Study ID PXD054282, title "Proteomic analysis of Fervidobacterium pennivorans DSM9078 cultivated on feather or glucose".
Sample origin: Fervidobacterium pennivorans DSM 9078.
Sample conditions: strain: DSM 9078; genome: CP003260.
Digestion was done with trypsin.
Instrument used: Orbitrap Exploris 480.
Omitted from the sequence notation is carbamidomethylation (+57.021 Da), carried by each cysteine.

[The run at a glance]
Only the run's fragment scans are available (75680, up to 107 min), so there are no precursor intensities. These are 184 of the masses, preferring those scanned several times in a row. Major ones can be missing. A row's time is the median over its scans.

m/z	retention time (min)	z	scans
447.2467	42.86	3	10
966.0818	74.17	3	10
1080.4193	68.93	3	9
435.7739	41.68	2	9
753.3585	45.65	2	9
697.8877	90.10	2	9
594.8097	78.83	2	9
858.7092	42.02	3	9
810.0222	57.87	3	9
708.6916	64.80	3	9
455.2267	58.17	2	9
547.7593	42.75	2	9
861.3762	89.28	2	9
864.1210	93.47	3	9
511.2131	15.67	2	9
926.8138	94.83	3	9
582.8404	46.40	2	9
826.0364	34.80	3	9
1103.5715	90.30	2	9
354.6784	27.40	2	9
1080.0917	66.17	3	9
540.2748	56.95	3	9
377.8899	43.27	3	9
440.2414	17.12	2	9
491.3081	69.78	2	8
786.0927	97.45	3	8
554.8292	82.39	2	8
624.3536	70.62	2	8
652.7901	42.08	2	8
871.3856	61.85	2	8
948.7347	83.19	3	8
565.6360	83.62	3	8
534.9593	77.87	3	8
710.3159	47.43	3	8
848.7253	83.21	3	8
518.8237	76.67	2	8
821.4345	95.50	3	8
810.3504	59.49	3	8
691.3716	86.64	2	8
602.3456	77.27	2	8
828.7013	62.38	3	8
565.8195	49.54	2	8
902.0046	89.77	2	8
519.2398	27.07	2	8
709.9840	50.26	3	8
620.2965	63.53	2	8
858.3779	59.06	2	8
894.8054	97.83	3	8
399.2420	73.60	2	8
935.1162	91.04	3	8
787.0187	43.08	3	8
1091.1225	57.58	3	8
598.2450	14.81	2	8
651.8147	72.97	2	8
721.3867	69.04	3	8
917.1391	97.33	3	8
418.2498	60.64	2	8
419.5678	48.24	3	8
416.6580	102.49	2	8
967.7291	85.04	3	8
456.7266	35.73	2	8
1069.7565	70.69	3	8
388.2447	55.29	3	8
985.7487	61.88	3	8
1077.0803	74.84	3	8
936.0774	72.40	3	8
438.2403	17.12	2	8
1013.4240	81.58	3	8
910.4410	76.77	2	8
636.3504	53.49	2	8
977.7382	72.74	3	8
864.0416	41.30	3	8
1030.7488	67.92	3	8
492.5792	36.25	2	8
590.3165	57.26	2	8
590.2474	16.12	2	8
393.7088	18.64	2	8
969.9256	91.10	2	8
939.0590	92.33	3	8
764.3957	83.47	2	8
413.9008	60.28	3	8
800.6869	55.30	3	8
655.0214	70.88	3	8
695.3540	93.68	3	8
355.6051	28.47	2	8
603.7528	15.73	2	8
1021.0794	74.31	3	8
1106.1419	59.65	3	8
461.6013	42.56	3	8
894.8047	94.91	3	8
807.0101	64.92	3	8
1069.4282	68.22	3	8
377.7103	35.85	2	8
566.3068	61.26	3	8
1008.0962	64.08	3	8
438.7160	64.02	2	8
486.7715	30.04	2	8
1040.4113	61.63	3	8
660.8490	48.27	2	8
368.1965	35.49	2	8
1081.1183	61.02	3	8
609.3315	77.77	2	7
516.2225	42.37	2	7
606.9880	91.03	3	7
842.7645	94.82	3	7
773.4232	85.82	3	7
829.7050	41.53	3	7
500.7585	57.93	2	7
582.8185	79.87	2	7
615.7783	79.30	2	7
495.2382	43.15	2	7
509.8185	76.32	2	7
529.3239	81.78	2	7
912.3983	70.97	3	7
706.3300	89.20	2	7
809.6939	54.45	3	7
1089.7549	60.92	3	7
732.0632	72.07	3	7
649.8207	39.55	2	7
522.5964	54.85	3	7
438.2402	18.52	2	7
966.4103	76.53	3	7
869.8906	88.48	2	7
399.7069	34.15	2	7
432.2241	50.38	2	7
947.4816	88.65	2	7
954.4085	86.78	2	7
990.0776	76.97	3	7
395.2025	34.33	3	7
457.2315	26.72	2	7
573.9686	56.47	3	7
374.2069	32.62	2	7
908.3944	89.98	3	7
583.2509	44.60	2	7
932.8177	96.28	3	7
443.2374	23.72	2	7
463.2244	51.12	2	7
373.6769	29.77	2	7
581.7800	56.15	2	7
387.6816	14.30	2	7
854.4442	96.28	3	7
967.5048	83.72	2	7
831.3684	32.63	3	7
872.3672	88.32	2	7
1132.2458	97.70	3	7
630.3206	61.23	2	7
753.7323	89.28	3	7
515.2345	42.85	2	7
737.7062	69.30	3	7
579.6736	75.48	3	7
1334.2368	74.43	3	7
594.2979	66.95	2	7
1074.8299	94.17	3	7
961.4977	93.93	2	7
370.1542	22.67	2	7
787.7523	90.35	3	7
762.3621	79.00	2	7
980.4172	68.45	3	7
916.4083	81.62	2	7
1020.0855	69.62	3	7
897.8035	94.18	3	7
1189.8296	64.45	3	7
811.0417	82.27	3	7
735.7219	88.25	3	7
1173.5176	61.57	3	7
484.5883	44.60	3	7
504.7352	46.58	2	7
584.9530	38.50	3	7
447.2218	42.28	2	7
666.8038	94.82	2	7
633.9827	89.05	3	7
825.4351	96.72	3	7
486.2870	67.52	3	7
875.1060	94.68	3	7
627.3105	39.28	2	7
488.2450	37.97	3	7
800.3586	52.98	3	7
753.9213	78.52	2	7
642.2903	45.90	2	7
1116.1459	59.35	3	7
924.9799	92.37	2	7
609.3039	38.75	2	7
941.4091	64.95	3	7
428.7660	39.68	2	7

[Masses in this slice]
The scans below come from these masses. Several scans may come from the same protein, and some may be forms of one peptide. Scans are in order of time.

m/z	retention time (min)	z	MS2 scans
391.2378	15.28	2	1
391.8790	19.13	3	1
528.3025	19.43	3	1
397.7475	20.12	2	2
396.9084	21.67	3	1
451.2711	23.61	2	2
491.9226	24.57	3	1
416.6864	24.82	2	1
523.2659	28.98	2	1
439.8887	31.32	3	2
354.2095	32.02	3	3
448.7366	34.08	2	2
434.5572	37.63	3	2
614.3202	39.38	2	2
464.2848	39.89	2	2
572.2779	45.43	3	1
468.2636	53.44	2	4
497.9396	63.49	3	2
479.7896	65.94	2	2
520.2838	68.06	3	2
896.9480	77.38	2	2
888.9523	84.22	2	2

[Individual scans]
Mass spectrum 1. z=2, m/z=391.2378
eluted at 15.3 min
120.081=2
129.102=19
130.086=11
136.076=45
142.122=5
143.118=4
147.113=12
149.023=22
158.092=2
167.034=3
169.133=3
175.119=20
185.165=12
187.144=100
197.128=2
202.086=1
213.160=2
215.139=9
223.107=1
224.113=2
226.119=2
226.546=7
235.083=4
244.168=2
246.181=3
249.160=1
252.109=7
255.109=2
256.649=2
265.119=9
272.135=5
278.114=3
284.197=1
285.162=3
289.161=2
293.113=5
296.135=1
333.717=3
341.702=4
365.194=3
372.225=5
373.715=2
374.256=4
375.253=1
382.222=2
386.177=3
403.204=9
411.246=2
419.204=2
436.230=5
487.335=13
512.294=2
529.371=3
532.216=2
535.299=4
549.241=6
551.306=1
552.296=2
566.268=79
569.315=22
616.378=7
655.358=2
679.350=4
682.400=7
Ion assignments: y1 175.119, y3 411.246, y4 512.294, y4^2 256.649, y5 569.315, y5^2 285.162, y6 682.400, y6^2 341.702, b2 213.160, y1-NH3 158.092, y5-H2O 551.306, a2 185.165
Best hit: VLGTHVR
P(correct): 0.99
Close rivals: nothing close
From: Alanine--tRNA ligase (alaS, H9U9P0)

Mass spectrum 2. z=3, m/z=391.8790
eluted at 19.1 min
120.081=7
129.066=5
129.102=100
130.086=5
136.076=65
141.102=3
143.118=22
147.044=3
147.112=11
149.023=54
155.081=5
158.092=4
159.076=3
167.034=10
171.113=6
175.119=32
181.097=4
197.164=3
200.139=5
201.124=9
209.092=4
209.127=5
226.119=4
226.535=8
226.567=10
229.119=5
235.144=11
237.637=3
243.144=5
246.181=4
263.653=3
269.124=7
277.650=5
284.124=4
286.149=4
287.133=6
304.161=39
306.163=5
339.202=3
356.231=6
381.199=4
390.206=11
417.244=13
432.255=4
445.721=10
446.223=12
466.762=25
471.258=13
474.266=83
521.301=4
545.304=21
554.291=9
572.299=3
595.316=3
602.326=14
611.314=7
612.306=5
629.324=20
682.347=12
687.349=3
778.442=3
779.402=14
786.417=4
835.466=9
Ion assignments: y1 175.119, y2 304.161, y3 417.244, y3^2 209.127, y4 474.266, y4^2 237.637, y5 545.304, y6 602.326, b2 243.144, b3 356.231, b4 471.258, b5 572.299, b6 629.324, y1-NH3 158.092, y2-H2O 286.149, y2-NH3 287.133, b2-NH3 226.119, b3-NH3 339.202, b5-H2O 554.291, b5-H2O^2 277.650, b6-H2O 611.314, b6-H2O^2 306.163, b7-H2O 682.347
Best hit: KNIDTGAGLER
P(correct): 0.99
Close rivals: nothing close
From: Alanine--tRNA ligase (alaS, H9U9P0)

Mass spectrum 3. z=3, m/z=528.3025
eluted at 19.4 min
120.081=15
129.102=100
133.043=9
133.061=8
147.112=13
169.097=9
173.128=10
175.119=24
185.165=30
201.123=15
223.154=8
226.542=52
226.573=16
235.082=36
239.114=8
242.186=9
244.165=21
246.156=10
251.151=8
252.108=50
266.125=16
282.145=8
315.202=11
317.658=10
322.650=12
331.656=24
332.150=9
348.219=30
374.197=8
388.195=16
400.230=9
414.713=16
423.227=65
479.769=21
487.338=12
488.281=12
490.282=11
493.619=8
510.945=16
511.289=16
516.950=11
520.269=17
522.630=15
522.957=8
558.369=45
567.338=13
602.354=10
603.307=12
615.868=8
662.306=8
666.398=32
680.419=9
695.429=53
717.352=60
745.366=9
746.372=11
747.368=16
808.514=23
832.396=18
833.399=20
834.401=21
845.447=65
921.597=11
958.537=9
Ion assignments: y1 147.112, y4 487.338, y5 558.369, y6 695.429, y6^2 348.219, y7 808.514, y8 921.597, y11^2 615.868, y12^2 666.398, b2 252.108, b6 662.306, b6^2 331.656, b7^2 388.195, y1-H2O 129.102, b2-NH3 235.082, b6-H2O^2 322.650, precursor-NH3^3 522.630
Best hit: NHTATHLLHAALRK
P(correct): 0.99
Close rivals: nothing close
From: Alanine--tRNA ligase (alaS, H9U9P0)

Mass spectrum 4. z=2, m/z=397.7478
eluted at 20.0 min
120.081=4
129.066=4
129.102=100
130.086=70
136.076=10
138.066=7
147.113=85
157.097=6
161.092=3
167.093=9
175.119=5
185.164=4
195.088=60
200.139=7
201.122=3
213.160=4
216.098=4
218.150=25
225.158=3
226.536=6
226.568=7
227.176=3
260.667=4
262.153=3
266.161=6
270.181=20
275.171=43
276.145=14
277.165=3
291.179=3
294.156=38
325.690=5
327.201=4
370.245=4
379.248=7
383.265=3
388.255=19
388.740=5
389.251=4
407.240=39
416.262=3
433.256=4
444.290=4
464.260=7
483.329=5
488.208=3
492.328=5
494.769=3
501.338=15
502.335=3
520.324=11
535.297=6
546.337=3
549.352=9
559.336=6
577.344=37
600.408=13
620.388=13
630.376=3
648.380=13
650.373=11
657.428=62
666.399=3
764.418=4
Ion assignments: y1 147.113, y2 218.150, y3 275.171, y4 388.255, y5 501.338, y6 600.408, y7 657.428, b2 195.088, b3 294.156, b4 407.240, b5 520.324, b5^2 260.667, b6 577.344, b7 648.380, y1-H2O 129.102, y1-NH3 130.086, y2-H2O 200.139, y2-NH3 201.122, y4-H2O 370.245, b3-H2O 276.145, b6-H2O 559.336, b7-H2O 630.376, a2 167.093, a3 266.161, a4 379.248, a5 492.328, a6 549.352, a7 620.388, precursor-H2O^2 388.740, internal GA 129.066, internal GV 157.097, internal VL-CO 185.164, internal VL 213.160, internal LL 227.176, internal GVL 270.181, internal GVLL 383.265
Best hit: HGVLLGAK
P(correct): 0.99
Close rivals: nothing close
From: Alanine--tRNA ligase (alaS, H9U9P0)

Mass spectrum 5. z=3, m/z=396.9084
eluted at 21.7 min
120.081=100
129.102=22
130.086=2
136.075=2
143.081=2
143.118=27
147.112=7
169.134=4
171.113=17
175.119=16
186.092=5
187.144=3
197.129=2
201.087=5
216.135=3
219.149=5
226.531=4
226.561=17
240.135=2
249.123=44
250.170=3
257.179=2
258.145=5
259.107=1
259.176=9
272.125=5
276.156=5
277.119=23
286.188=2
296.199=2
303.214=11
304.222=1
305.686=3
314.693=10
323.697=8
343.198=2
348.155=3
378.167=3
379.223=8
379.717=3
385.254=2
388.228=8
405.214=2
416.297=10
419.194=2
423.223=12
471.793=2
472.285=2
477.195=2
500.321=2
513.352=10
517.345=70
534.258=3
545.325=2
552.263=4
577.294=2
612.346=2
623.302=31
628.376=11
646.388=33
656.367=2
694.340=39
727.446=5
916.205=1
Ion assignments: y1 147.112, y2 303.214, y3 416.297, y4 513.352, y4^2 257.179, y5 628.376, y5^2 314.693, y6 727.446, y8^2 471.793, y9^2 545.325, y1-H2O 129.102, y1-NH3 130.086, y2-NH3 286.188, y5-H2O^2 305.686, a2 219.149, internal KVD 343.198, immonium F 120.081
Best hit: VFSKVDPIRK
P(correct): 0.99
Close rivals: nothing close
From: Alanine--tRNA ligase (alaS, H9U9P0)

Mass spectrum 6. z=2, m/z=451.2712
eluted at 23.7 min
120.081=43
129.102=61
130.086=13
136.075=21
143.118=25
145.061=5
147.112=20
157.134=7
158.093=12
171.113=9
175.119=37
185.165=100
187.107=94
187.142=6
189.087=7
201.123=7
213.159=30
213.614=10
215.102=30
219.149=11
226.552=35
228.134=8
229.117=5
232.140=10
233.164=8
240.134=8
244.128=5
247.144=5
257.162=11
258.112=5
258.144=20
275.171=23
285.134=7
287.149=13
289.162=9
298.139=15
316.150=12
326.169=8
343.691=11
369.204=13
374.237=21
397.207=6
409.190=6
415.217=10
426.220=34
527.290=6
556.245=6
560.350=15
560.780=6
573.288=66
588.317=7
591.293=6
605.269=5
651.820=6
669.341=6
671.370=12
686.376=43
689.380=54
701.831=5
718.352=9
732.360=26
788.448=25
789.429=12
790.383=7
Ion assignments: y1 147.112, y2 275.171, y3 374.237, y6 689.380, y7 788.448, b2 213.159, y1-H2O 129.102, y1-NH3 130.086, y2-H2O 257.162, y2-NH3 258.144, y6-H2O 671.370, a2 185.165, internal VES-H2O 298.139, internal VES 316.150, internal VESV 415.217
Best hit: IVESVVQK
P(correct): 0.99
Close rivals: nothing close
From: Alanine--tRNA ligase (alaS, H9U9P0)

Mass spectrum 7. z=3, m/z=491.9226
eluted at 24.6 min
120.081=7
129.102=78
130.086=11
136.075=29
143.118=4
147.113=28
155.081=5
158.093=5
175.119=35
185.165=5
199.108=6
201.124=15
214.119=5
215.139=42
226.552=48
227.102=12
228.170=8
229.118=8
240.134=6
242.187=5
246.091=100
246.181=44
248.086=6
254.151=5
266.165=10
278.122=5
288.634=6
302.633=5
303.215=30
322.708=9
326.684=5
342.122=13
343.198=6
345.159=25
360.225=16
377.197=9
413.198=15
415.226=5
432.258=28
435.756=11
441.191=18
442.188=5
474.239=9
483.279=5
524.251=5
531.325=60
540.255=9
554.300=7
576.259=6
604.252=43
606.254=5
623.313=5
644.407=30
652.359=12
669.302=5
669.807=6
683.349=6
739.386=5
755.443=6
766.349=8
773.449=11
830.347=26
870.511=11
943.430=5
Ion assignments: y1 175.119, y2 303.215, y3 432.258, y4 531.325, y4^2 266.165, y5 644.407, y5^2 322.708, y6 773.449, y7 870.511, y7^2 435.756, b3 342.122, b4 441.191, b5 604.252, b5^2 302.633, b7 830.347, b8 943.430, y1-NH3 158.093, y3-NH3 415.226, y6-H2O 755.443, b3-CH4SO 278.122, b5-CH4SO 540.255, b7-CH4SO 766.349, a4 413.198, a5 576.259, immonium Y 136.075
Best hit: M(ox)GHVYPEIVEKR
P(correct): 0.99
Close rivals: nothing close
From: Alanine--tRNA ligase (alaS, H9U9P0)

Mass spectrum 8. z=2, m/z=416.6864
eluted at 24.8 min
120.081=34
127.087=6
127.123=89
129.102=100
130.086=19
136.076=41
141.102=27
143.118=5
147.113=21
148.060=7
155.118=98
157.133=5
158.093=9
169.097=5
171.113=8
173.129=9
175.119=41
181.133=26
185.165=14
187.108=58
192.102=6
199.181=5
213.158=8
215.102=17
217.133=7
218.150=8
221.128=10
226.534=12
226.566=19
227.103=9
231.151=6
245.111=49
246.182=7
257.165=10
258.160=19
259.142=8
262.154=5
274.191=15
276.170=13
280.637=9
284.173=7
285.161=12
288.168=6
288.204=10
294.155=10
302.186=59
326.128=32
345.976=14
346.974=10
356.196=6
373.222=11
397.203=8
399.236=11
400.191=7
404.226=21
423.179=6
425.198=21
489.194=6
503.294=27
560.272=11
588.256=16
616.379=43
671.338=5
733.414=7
Ion assignments: y1 148.060, y2 245.111, b3 326.128, b4 425.198, b5 588.256, y2-H2O 227.103, a4 397.203, immonium Y 136.076
Best hit: MGHVYPE
P(correct): 0.40
Close rivals: nothing close
From: Alanine--tRNA ligase (alaS, H9U9P0), if the peptide is right

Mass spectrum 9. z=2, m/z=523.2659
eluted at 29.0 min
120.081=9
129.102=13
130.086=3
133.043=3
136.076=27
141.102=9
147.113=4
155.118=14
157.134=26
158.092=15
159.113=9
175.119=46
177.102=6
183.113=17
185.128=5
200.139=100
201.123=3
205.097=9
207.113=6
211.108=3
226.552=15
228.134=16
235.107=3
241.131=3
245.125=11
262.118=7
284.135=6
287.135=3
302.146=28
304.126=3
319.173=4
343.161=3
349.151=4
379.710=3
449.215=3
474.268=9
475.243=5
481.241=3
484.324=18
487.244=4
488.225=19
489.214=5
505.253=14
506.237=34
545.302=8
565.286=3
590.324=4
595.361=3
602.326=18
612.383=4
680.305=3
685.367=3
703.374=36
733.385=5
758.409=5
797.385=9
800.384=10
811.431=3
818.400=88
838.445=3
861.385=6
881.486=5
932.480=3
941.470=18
Against scan 2, this peptide measures about 128.10 Da lighter. Recurring here: that scan's y1, y4, y5 and y6. Shifted by that mass: scan 2's b3 to 228.134 (b2 here), b4 to 343.161 (b3 here).
Ion assignments: y1 175.119, y4 474.268, y5 545.302, y6 602.326, y7 703.374, y8 818.400, b2 228.134, b3 343.161, y1-NH3 158.092, y2-NH3 287.135, y7-H2O 685.367, y8-H2O 800.384, b2-NH3 211.108, a2 200.139
Best hit: NIDTGAGLER
P(correct): 0.99
Close rivals: nothing close
From: Alanine--tRNA ligase (alaS, H9U9P0)

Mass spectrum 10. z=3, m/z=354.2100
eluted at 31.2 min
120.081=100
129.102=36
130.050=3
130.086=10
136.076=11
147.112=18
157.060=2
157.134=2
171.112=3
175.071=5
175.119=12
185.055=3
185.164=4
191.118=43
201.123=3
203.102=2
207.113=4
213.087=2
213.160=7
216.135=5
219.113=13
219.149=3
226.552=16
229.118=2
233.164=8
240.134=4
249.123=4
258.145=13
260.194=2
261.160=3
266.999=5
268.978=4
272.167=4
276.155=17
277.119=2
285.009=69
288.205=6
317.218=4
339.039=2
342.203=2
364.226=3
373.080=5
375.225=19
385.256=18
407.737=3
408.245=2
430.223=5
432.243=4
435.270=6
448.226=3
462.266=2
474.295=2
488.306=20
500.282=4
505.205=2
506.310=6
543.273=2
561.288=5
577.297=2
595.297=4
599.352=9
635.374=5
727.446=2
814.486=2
Against scan 5, this peptide measures about 128.10 Da lighter. Shifted by that mass: that scan's y2 to 175.119 (y1 here), y3 to 288.205 (y2 here), y4 to 385.256 (y3 here), y5 to 500.282 (y4 here), y6 to 599.352 (y5 here).
Ion assignments: y1 175.119, y2 288.205, y3 385.256, y4 500.282, y5 599.352, y6 727.446, y6^2 364.226, y7 814.486, b4 462.266, b5-H2O^2 272.167, a2 219.149, immonium F 120.081
Best hit: VFSKVDPIR
P(correct): 0.99
Close rivals: nothing close
From: Alanine--tRNA ligase (alaS, H9U9P0)

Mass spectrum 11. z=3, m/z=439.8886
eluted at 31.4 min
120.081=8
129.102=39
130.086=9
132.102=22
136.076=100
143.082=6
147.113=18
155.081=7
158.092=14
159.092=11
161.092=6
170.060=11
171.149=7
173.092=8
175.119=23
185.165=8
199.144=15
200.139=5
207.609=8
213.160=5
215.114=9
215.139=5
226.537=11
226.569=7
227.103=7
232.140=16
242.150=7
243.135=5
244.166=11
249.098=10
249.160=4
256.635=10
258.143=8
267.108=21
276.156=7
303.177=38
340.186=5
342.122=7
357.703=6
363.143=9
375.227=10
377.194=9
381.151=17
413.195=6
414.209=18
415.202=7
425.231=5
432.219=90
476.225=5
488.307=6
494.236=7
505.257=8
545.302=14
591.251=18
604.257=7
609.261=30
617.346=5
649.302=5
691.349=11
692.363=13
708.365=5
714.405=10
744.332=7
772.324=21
Relative to scan 7, this peptide measures about 156.10 Da lighter. Recurring here: scan 7's b3 and b5. Moved by the same mass: scan 7's y2 to 147.113 (y1 here), y3 to 276.156 (y2 here), y4 to 375.227 (y3 here), y5 to 488.307 (y4 here), y6 to 617.346 (y5 here).
Ion assignments: y1 147.113, y2 276.156, y3 375.227, y4 488.307, y5 617.346, y6 714.405, y6^2 357.703, b3 342.122, b5 604.257, y1-H2O 129.102, y1-NH3 130.086, y2-H2O 258.143, b4-CH4SO 377.194, internal PEI 340.186, immonium Y 136.076
Best hit: M(ox)GHVYPEIVEK
P(correct): 0.99
Close rivals: nothing close
From: Alanine--tRNA ligase (alaS, H9U9P0)
Probable co-eluting peptide: EHNIDYIEAGR (3+), giving y1 175.119, y2 232.140, b2 267.108, y3 303.177, b3 381.151, y4 432.219, b4 494.236, y5 545.302, b5 609.261, y6 708.365, b6 772.324

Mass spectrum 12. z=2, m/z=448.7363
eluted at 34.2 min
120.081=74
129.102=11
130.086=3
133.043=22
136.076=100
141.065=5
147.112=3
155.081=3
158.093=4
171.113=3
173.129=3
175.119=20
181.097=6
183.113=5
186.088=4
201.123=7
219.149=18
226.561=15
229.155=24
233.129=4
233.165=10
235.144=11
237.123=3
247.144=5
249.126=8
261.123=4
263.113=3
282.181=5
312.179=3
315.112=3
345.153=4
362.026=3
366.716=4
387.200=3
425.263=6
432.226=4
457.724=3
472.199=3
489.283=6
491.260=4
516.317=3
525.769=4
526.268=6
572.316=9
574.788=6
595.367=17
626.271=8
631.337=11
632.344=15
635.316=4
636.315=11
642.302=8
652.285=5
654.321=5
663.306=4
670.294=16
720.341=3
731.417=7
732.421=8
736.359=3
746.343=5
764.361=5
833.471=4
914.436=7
Ion assignments: y1 175.119, y4 489.283, y5 636.315, b5 635.316, y1-NH3 158.093, y5-CH4SO 572.316, a2 233.165, immonium F 120.081
Best hit: FIM(ox)NLSR
P(correct): 0.95
Close rivals: nothing close
From: Alanine--tRNA ligase (alaS, H9U9P0)

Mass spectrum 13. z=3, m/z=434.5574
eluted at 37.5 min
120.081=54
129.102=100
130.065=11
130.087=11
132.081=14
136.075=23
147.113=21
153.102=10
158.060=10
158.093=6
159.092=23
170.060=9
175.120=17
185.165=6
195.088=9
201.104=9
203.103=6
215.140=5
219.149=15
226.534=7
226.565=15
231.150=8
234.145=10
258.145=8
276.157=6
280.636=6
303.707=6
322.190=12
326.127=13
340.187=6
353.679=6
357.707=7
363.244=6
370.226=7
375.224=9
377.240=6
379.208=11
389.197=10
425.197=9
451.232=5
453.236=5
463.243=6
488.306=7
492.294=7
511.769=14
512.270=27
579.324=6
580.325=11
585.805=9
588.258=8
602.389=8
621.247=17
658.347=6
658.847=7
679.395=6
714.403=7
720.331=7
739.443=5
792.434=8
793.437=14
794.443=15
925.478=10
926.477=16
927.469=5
Against scan 11, the neutral mass is about 15.99 Da lighter. Shared peaks include that scan's y1, y2, y3, y4, y6 and y6^2. Moved by the same mass: scan 11's b3 to 326.127, b5 to 588.258.
Ion assignments: y1 147.113, y2 276.157, y3 375.224, y4 488.306, y6 714.403, y6^2 357.707, y10^2 585.805, b3 326.127, b4 425.197, b5 588.258, y1-H2O 129.102, y1-NH3 130.087, y2-H2O 258.145, immonium Y 136.075
Best hit: MGHVYPEIVEK
P(correct): 0.99
Close rivals: nothing close
From: Alanine--tRNA ligase (alaS, H9U9P0)

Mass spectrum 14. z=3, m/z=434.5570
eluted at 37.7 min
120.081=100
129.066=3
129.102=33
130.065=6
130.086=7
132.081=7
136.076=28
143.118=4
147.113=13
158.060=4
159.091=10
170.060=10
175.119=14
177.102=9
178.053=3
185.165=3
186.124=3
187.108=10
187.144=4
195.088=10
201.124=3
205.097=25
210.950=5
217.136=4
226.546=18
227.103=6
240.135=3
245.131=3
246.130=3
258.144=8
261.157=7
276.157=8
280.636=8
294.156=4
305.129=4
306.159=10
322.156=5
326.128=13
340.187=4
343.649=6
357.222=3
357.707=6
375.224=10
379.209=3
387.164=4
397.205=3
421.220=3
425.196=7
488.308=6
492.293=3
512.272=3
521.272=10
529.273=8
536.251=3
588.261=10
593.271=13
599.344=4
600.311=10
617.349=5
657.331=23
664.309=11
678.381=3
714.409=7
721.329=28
The same precursor as scan 13 and at about the same time. Recurring here: that scan's b4, b5, y1, y2, y3, y4, y6 and y6^2.
Ion assignments: y1 147.113, y2 276.157, y3 375.224, y4 488.308, y5 617.349, y6 714.409, y6^2 357.707, b3 326.128, b4 425.196, b5 588.261, y1-H2O 129.102, y1-NH3 130.086, y2-H2O 258.144, y5-H2O 599.344, a4 397.205, internal GHV 294.156, internal PEI 340.187, immonium Y 136.076
Best hit: MGHVYPEIVEK
P(correct): 0.99
Close rivals: nothing close
From: Alanine--tRNA ligase (alaS, H9U9P0)

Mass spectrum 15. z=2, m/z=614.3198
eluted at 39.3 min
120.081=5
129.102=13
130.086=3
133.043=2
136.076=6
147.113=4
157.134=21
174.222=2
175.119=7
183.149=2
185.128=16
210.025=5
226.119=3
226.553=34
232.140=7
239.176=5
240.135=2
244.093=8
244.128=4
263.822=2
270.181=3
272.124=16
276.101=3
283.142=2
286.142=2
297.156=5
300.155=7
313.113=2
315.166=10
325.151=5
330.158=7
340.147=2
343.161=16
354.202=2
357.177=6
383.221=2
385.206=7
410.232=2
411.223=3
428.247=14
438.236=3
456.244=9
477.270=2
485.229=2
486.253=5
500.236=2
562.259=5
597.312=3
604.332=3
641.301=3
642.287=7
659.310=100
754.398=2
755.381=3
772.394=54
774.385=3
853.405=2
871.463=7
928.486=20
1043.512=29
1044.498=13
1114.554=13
Ion assignments: y1 175.119, y2 232.140, y5 562.259, y6 659.310, y6^2 330.158, y7 772.394, y8 871.463, y9 928.486, y10 1043.512, y11 1114.554, b2 185.128, b3 300.155, b4 357.177, b5 456.244, y6-H2O 641.301, y6-NH3 642.287, b5-H2O 438.236, a2 157.134, a5 428.247, internal NE 244.093, internal GVL 270.181, internal DGV 272.124, internal ADGV 343.161, internal DGVL 385.206
Best hit: IADGVLPSNEGR
P(correct): 0.99
Close rivals: nothing close
From: Alanine--tRNA ligase (alaS, H9U9P0)

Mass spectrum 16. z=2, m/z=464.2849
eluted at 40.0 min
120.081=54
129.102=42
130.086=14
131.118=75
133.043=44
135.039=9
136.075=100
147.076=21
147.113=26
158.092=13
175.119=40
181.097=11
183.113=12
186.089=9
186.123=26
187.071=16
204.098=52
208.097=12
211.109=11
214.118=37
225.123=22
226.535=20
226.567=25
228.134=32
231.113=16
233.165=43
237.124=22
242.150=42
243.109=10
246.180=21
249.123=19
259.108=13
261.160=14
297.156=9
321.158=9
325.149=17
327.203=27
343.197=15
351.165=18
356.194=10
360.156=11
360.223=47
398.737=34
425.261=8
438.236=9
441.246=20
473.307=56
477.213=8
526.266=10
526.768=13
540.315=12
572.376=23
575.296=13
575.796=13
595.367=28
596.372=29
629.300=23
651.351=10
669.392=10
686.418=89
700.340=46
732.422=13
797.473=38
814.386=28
Ion assignments: y1 147.113, y2 246.180, y3 360.223, y4 473.307, y5 572.376, y6 686.418, b2 242.150, b3 356.194, y1-H2O 129.102, y1-NH3 130.086, y3-NH3 343.197, y6-NH3 669.392, b2-NH3 225.123, b4-NH3 438.236, internal NVL 327.203, internal NVLN 441.246
Best hit: IQNVLNVK
P(correct): 0.99
Close rivals: nothing close
From: Alanine--tRNA ligase (alaS, H9U9P0)

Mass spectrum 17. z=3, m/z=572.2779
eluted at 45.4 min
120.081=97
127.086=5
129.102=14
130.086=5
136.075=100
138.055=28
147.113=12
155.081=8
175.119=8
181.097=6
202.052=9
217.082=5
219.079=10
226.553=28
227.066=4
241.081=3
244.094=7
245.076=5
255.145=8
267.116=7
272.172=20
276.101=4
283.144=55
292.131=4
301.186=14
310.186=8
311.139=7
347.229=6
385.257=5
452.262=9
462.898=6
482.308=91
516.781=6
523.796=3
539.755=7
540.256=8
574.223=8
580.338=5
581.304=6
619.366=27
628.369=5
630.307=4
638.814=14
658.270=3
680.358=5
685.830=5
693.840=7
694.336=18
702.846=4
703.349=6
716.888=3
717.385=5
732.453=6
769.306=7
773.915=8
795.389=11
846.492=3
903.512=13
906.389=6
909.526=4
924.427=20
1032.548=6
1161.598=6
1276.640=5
Ion assignments: y1 175.119, y2 272.172, y3 385.257, y4 482.308, y5 619.366, y5^2 310.186, y6 732.453, y7 846.492, y8 903.512, y8^2 452.262, y9 1032.548, y9^2 516.781, y10 1161.598, y10^2 581.304, y11^2 638.814, y12^2 702.846, b2 311.139, y2-NH3 255.145, y11-NH3^2 630.307, y12-H2O^2 693.840, y12-NH3^2 694.336, a2 283.144, internal DE-CO 217.082, internal DE-H2O 227.066, internal QD 244.094, internal DE 245.076, internal YQ 292.131, immonium F 120.081, immonium Y 136.075, y12^2+i 703.349
Best hit: FYQDEEGNLHPLPR
P(correct): 0.99
Close rivals: nothing close
From: Alanine--tRNA ligase (alaS, H9U9P0)

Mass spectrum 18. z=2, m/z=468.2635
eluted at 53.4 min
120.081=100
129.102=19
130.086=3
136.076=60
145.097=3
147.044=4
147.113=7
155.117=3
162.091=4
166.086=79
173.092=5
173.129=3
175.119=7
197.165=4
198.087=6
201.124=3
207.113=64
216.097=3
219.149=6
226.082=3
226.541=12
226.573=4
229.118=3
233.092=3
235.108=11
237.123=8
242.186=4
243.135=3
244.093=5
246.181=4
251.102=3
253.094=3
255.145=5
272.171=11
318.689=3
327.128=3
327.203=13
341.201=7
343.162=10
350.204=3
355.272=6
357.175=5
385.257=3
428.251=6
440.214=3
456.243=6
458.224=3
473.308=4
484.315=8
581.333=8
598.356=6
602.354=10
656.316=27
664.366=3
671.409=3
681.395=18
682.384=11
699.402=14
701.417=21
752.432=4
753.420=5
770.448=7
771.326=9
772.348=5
Ion assignments: y1 147.113, y2 246.181, y4 473.308, y5 602.354, y6 701.417, b2 235.108, y1-H2O 129.102, y1-NH3 130.086, a2 207.113, internal NIV 327.203, internal VEN 343.162, internal ENI 357.175, internal VENI 456.243, immonium F 120.081
Best hit: SFVENIVK
P(correct): 0.98
Close rivals: nothing close
From: Alanine--tRNA ligase (alaS, H9U9P0)

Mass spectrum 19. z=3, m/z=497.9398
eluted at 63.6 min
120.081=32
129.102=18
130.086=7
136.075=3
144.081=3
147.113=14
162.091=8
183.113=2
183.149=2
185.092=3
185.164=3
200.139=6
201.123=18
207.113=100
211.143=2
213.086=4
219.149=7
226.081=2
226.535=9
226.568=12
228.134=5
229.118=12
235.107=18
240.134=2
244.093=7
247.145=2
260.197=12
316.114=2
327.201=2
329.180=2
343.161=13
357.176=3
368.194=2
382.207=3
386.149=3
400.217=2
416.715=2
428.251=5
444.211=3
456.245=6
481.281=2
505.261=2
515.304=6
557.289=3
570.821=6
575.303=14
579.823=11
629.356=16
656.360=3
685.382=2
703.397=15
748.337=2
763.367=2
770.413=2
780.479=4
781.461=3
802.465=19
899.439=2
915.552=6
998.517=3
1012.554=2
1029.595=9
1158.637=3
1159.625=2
Against scan 18, the neutral mass is about 556.29 Da heavier. Shared peaks include scan 18's b2 and y1. Moved by the same mass: that scan's y2 to 802.465 (y7 here), y4 to 1029.595 (y9 here), y5 to 1158.637 (y10 here).
Ion assignments: y1 147.113, y2 260.197, y5 575.303, y6 703.397, y7 802.465, y8 915.552, y9 1029.595, y9^2 515.304, y10 1158.637, y10^2 579.823, y11^2 629.356, b2 235.107, y1-H2O 129.102, y1-NH3 130.086, y5-H2O 557.289, y6-H2O 685.382, y10-H2O^2 570.821, a2 207.113, internal NI-CO 200.139, internal VE-CO 201.123, internal FV-CO 219.149, internal EN-H2O 226.081, internal NI 228.134, internal VE 229.118, internal EN 244.093, internal FV 247.145, internal GEE 316.114, internal NIV 327.201, internal VEN 343.161, internal ENI 357.176, internal KGEE 444.211, internal VENI 456.245, immonium F 120.081
Best hit: SFVENIVKGEELK
P(correct): 0.99
Close rivals: nothing close
From: Alanine--tRNA ligase (alaS, H9U9P0)

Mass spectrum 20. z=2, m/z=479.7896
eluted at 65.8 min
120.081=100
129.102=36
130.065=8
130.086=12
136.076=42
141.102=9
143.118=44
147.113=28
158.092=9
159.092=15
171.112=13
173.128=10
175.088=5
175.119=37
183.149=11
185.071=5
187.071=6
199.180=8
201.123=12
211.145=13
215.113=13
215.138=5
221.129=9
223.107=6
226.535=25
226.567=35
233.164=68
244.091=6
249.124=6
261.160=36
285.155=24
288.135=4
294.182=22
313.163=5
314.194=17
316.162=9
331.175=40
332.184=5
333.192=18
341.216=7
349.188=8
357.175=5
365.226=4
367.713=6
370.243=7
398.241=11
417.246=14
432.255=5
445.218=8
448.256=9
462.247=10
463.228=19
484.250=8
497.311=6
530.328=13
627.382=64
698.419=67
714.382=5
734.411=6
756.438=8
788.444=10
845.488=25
Ion assignments: y1 175.119, y3 417.246, y4 530.328, y5 627.382, y5^2 314.194, y6 698.419, y7 845.488, b2 261.160, y1-NH3 158.092, a2 233.164, internal PI-CO 183.149, internal PI 211.145, internal FAP 316.162, immonium F 120.081
Best hit: LFAPIIER
P(correct): 0.99
Close rivals: nothing close
From: Alanine--tRNA ligase (alaS, H9U9P0)

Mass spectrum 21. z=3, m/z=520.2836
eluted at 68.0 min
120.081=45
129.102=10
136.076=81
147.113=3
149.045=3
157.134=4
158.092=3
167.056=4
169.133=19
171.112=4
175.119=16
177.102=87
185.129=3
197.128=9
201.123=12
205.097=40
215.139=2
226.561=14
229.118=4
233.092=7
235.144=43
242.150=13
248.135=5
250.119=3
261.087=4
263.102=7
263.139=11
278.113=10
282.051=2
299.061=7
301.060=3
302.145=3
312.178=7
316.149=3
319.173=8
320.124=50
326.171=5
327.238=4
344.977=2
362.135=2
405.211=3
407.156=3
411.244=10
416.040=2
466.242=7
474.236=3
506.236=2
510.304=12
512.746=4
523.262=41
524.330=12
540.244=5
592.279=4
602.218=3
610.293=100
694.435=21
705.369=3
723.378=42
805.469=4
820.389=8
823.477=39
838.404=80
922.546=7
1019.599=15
Ion assignments: y1 175.119, y2 312.178, y3 411.244, y4 524.330, y6 694.435, y7 823.477, y8 922.546, y9 1019.599, y9^2 510.304, b2 263.139, b4 540.244, y1-NH3 158.092, y7-H2O 805.469, a2 235.144, internal PVE 326.171, internal VYNP 474.236, immonium Y 136.076
Best hit: YVYNPVEGIIVHR
P(correct): 0.99
Close rivals: nothing close
From: Alanine--tRNA ligase (alaS, H9U9P0)

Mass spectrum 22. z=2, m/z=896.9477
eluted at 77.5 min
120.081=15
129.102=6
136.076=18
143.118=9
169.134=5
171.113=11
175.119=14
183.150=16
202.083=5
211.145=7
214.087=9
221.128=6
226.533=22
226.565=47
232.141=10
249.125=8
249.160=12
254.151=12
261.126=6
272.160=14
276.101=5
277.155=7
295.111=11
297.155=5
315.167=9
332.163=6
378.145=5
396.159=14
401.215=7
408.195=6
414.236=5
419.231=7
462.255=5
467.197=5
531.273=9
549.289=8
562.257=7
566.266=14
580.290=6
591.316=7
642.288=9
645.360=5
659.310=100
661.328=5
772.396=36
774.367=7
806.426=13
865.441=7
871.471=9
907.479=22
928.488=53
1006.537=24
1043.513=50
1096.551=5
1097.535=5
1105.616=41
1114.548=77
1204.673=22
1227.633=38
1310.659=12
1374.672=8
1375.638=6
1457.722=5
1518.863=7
Compared with scan 15, this peptide measures about 565.26 Da heavier. The peaks in common include that scan's y2, y5, y6, y7, y8, y9, y10 and y11.
Ion assignments: y1 175.119, y2 232.141, y5 562.257, y6 659.310, y7 772.396, y8 871.471, y9 928.488, y10 1043.513, y11 1114.548, y12 1227.633, y13 1374.672, b2 171.113, b3 272.160, b4 419.231, b5 566.266, y6-NH3 642.288, y11-H2O 1096.551, y11-NH3 1097.535, b3-H2O 254.151, b4-H2O 401.215, a2 143.118, internal LP-CO 183.150, internal SN 202.083, internal LP 211.145, internal TF-CO 221.128, internal TF 249.125, internal M(ox)I 261.126, internal FM(ox) 295.111, internal M(ox)IA 332.163, internal TFM(ox)-H2O 378.145, internal TFM(ox) 396.159, internal FM(ox)I 408.195, immonium F 120.081
Best hit: AVTFM(ox)IADGVLPSNEGR
P(correct): 0.99
Close rivals: nothing close
From: Alanine--tRNA ligase (alaS, H9U9P0)

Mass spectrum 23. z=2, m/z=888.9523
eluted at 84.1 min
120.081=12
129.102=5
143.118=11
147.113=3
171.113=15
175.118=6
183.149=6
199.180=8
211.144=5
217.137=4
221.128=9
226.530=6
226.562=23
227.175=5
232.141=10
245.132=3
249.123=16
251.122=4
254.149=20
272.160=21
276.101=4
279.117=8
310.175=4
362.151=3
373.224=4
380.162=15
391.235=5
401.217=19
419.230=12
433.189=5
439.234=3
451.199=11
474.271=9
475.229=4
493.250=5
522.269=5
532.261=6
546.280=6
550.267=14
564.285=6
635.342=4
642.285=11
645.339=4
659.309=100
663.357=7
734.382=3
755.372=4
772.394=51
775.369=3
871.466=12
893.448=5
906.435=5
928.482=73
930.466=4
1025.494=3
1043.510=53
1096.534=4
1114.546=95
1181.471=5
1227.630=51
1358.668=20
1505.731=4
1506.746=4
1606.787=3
Against scan 22, this peptide measures about 15.99 Da lighter. Shared peaks include scan 22's y2, y6, y7, y8, y9, y10, y11 and y12. Shifted by that mass: that scan's b5 to 550.267, y13 to 1358.668.
Ion assignments: y1 175.118, y2 232.141, y4 475.229, y6 659.309, y7 772.394, y8 871.466, y9 928.482, y10 1043.510, y11 1114.546, y12 1227.630, y13 1358.668, y14 1505.731, y15 1606.787, b2 171.113, b3 272.160, b4 419.230, b5 550.267, b6 663.357, b7 734.382, b9 906.435, y6-NH3 642.285, y7-NH3 755.372, y10-H2O 1025.494, y11-H2O 1096.534, b3-H2O 254.149, b4-H2O 401.217, b5-H2O 532.261, b6-H2O 645.339, a2 143.118, a4 391.235, a5 522.269, internal LP-CO 183.149, internal LP 211.144, internal MI-CO 217.137, internal TF-CO 221.128, internal MI 245.132, internal TF 249.123, internal FM-CO 251.122, internal FM 279.117, internal TFM-H2O 362.151, internal TFM 380.162, internal TFMI 493.250, immonium F 120.081, y14+i 1506.746
Best hit: AVTFMIADGVLPSNEGR
P(correct): 0.99
Close rivals: nothing close
From: Alanine--tRNA ligase (alaS, H9U9P0)

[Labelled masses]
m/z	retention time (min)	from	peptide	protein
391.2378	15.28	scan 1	VLGTHVR	alaS
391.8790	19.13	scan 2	KNIDTGAGLER	alaS
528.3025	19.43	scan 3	NHTATHLLHAALRK	alaS
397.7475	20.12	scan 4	HGVLLGAK	alaS
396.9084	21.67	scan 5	VFSKVDPIRK	alaS
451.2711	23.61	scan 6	IVESVVQK	alaS
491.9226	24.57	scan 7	M(ox)GHVYPEIVEKR	alaS
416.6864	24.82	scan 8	MGHVYPE (only a guess)	alaS, if the peptide is right
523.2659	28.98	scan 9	NIDTGAGLER	alaS
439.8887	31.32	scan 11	M(ox)GHVYPEIVEK	alaS
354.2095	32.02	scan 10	VFSKVDPIR	alaS
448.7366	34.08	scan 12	FIM(ox)NLSR	alaS
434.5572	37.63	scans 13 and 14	MGHVYPEIVEK	alaS
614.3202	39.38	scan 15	IADGVLPSNEGR	alaS
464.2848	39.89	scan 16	IQNVLNVK	alaS
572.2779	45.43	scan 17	FYQDEEGNLHPLPR	alaS
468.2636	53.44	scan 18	SFVENIVK	alaS
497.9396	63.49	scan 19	SFVENIVKGEELK	alaS
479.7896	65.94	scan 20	LFAPIIER	alaS
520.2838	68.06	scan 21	YVYNPVEGIIVHR	alaS
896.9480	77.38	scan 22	AVTFM(ox)IADGVLPSNEGR	alaS
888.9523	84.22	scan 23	AVTFMIADGVLPSNEGR	alaS

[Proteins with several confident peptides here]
- Scans 1, 2, 3, 4, 5, 6, 7, 9, 10, 11, 12, 13, 14, 15, 16, 17, 18, 19, 20, 21, 22 and 23: 19 peptides of Alanine--tRNA ligase (alaS, H9U9P0). These scans cover residues 208-232, 248-263, 283-299, 313-320, 327-366, 518-530, 543-552 and 557-577 of its 867 residues. Scan 8 may belong here too.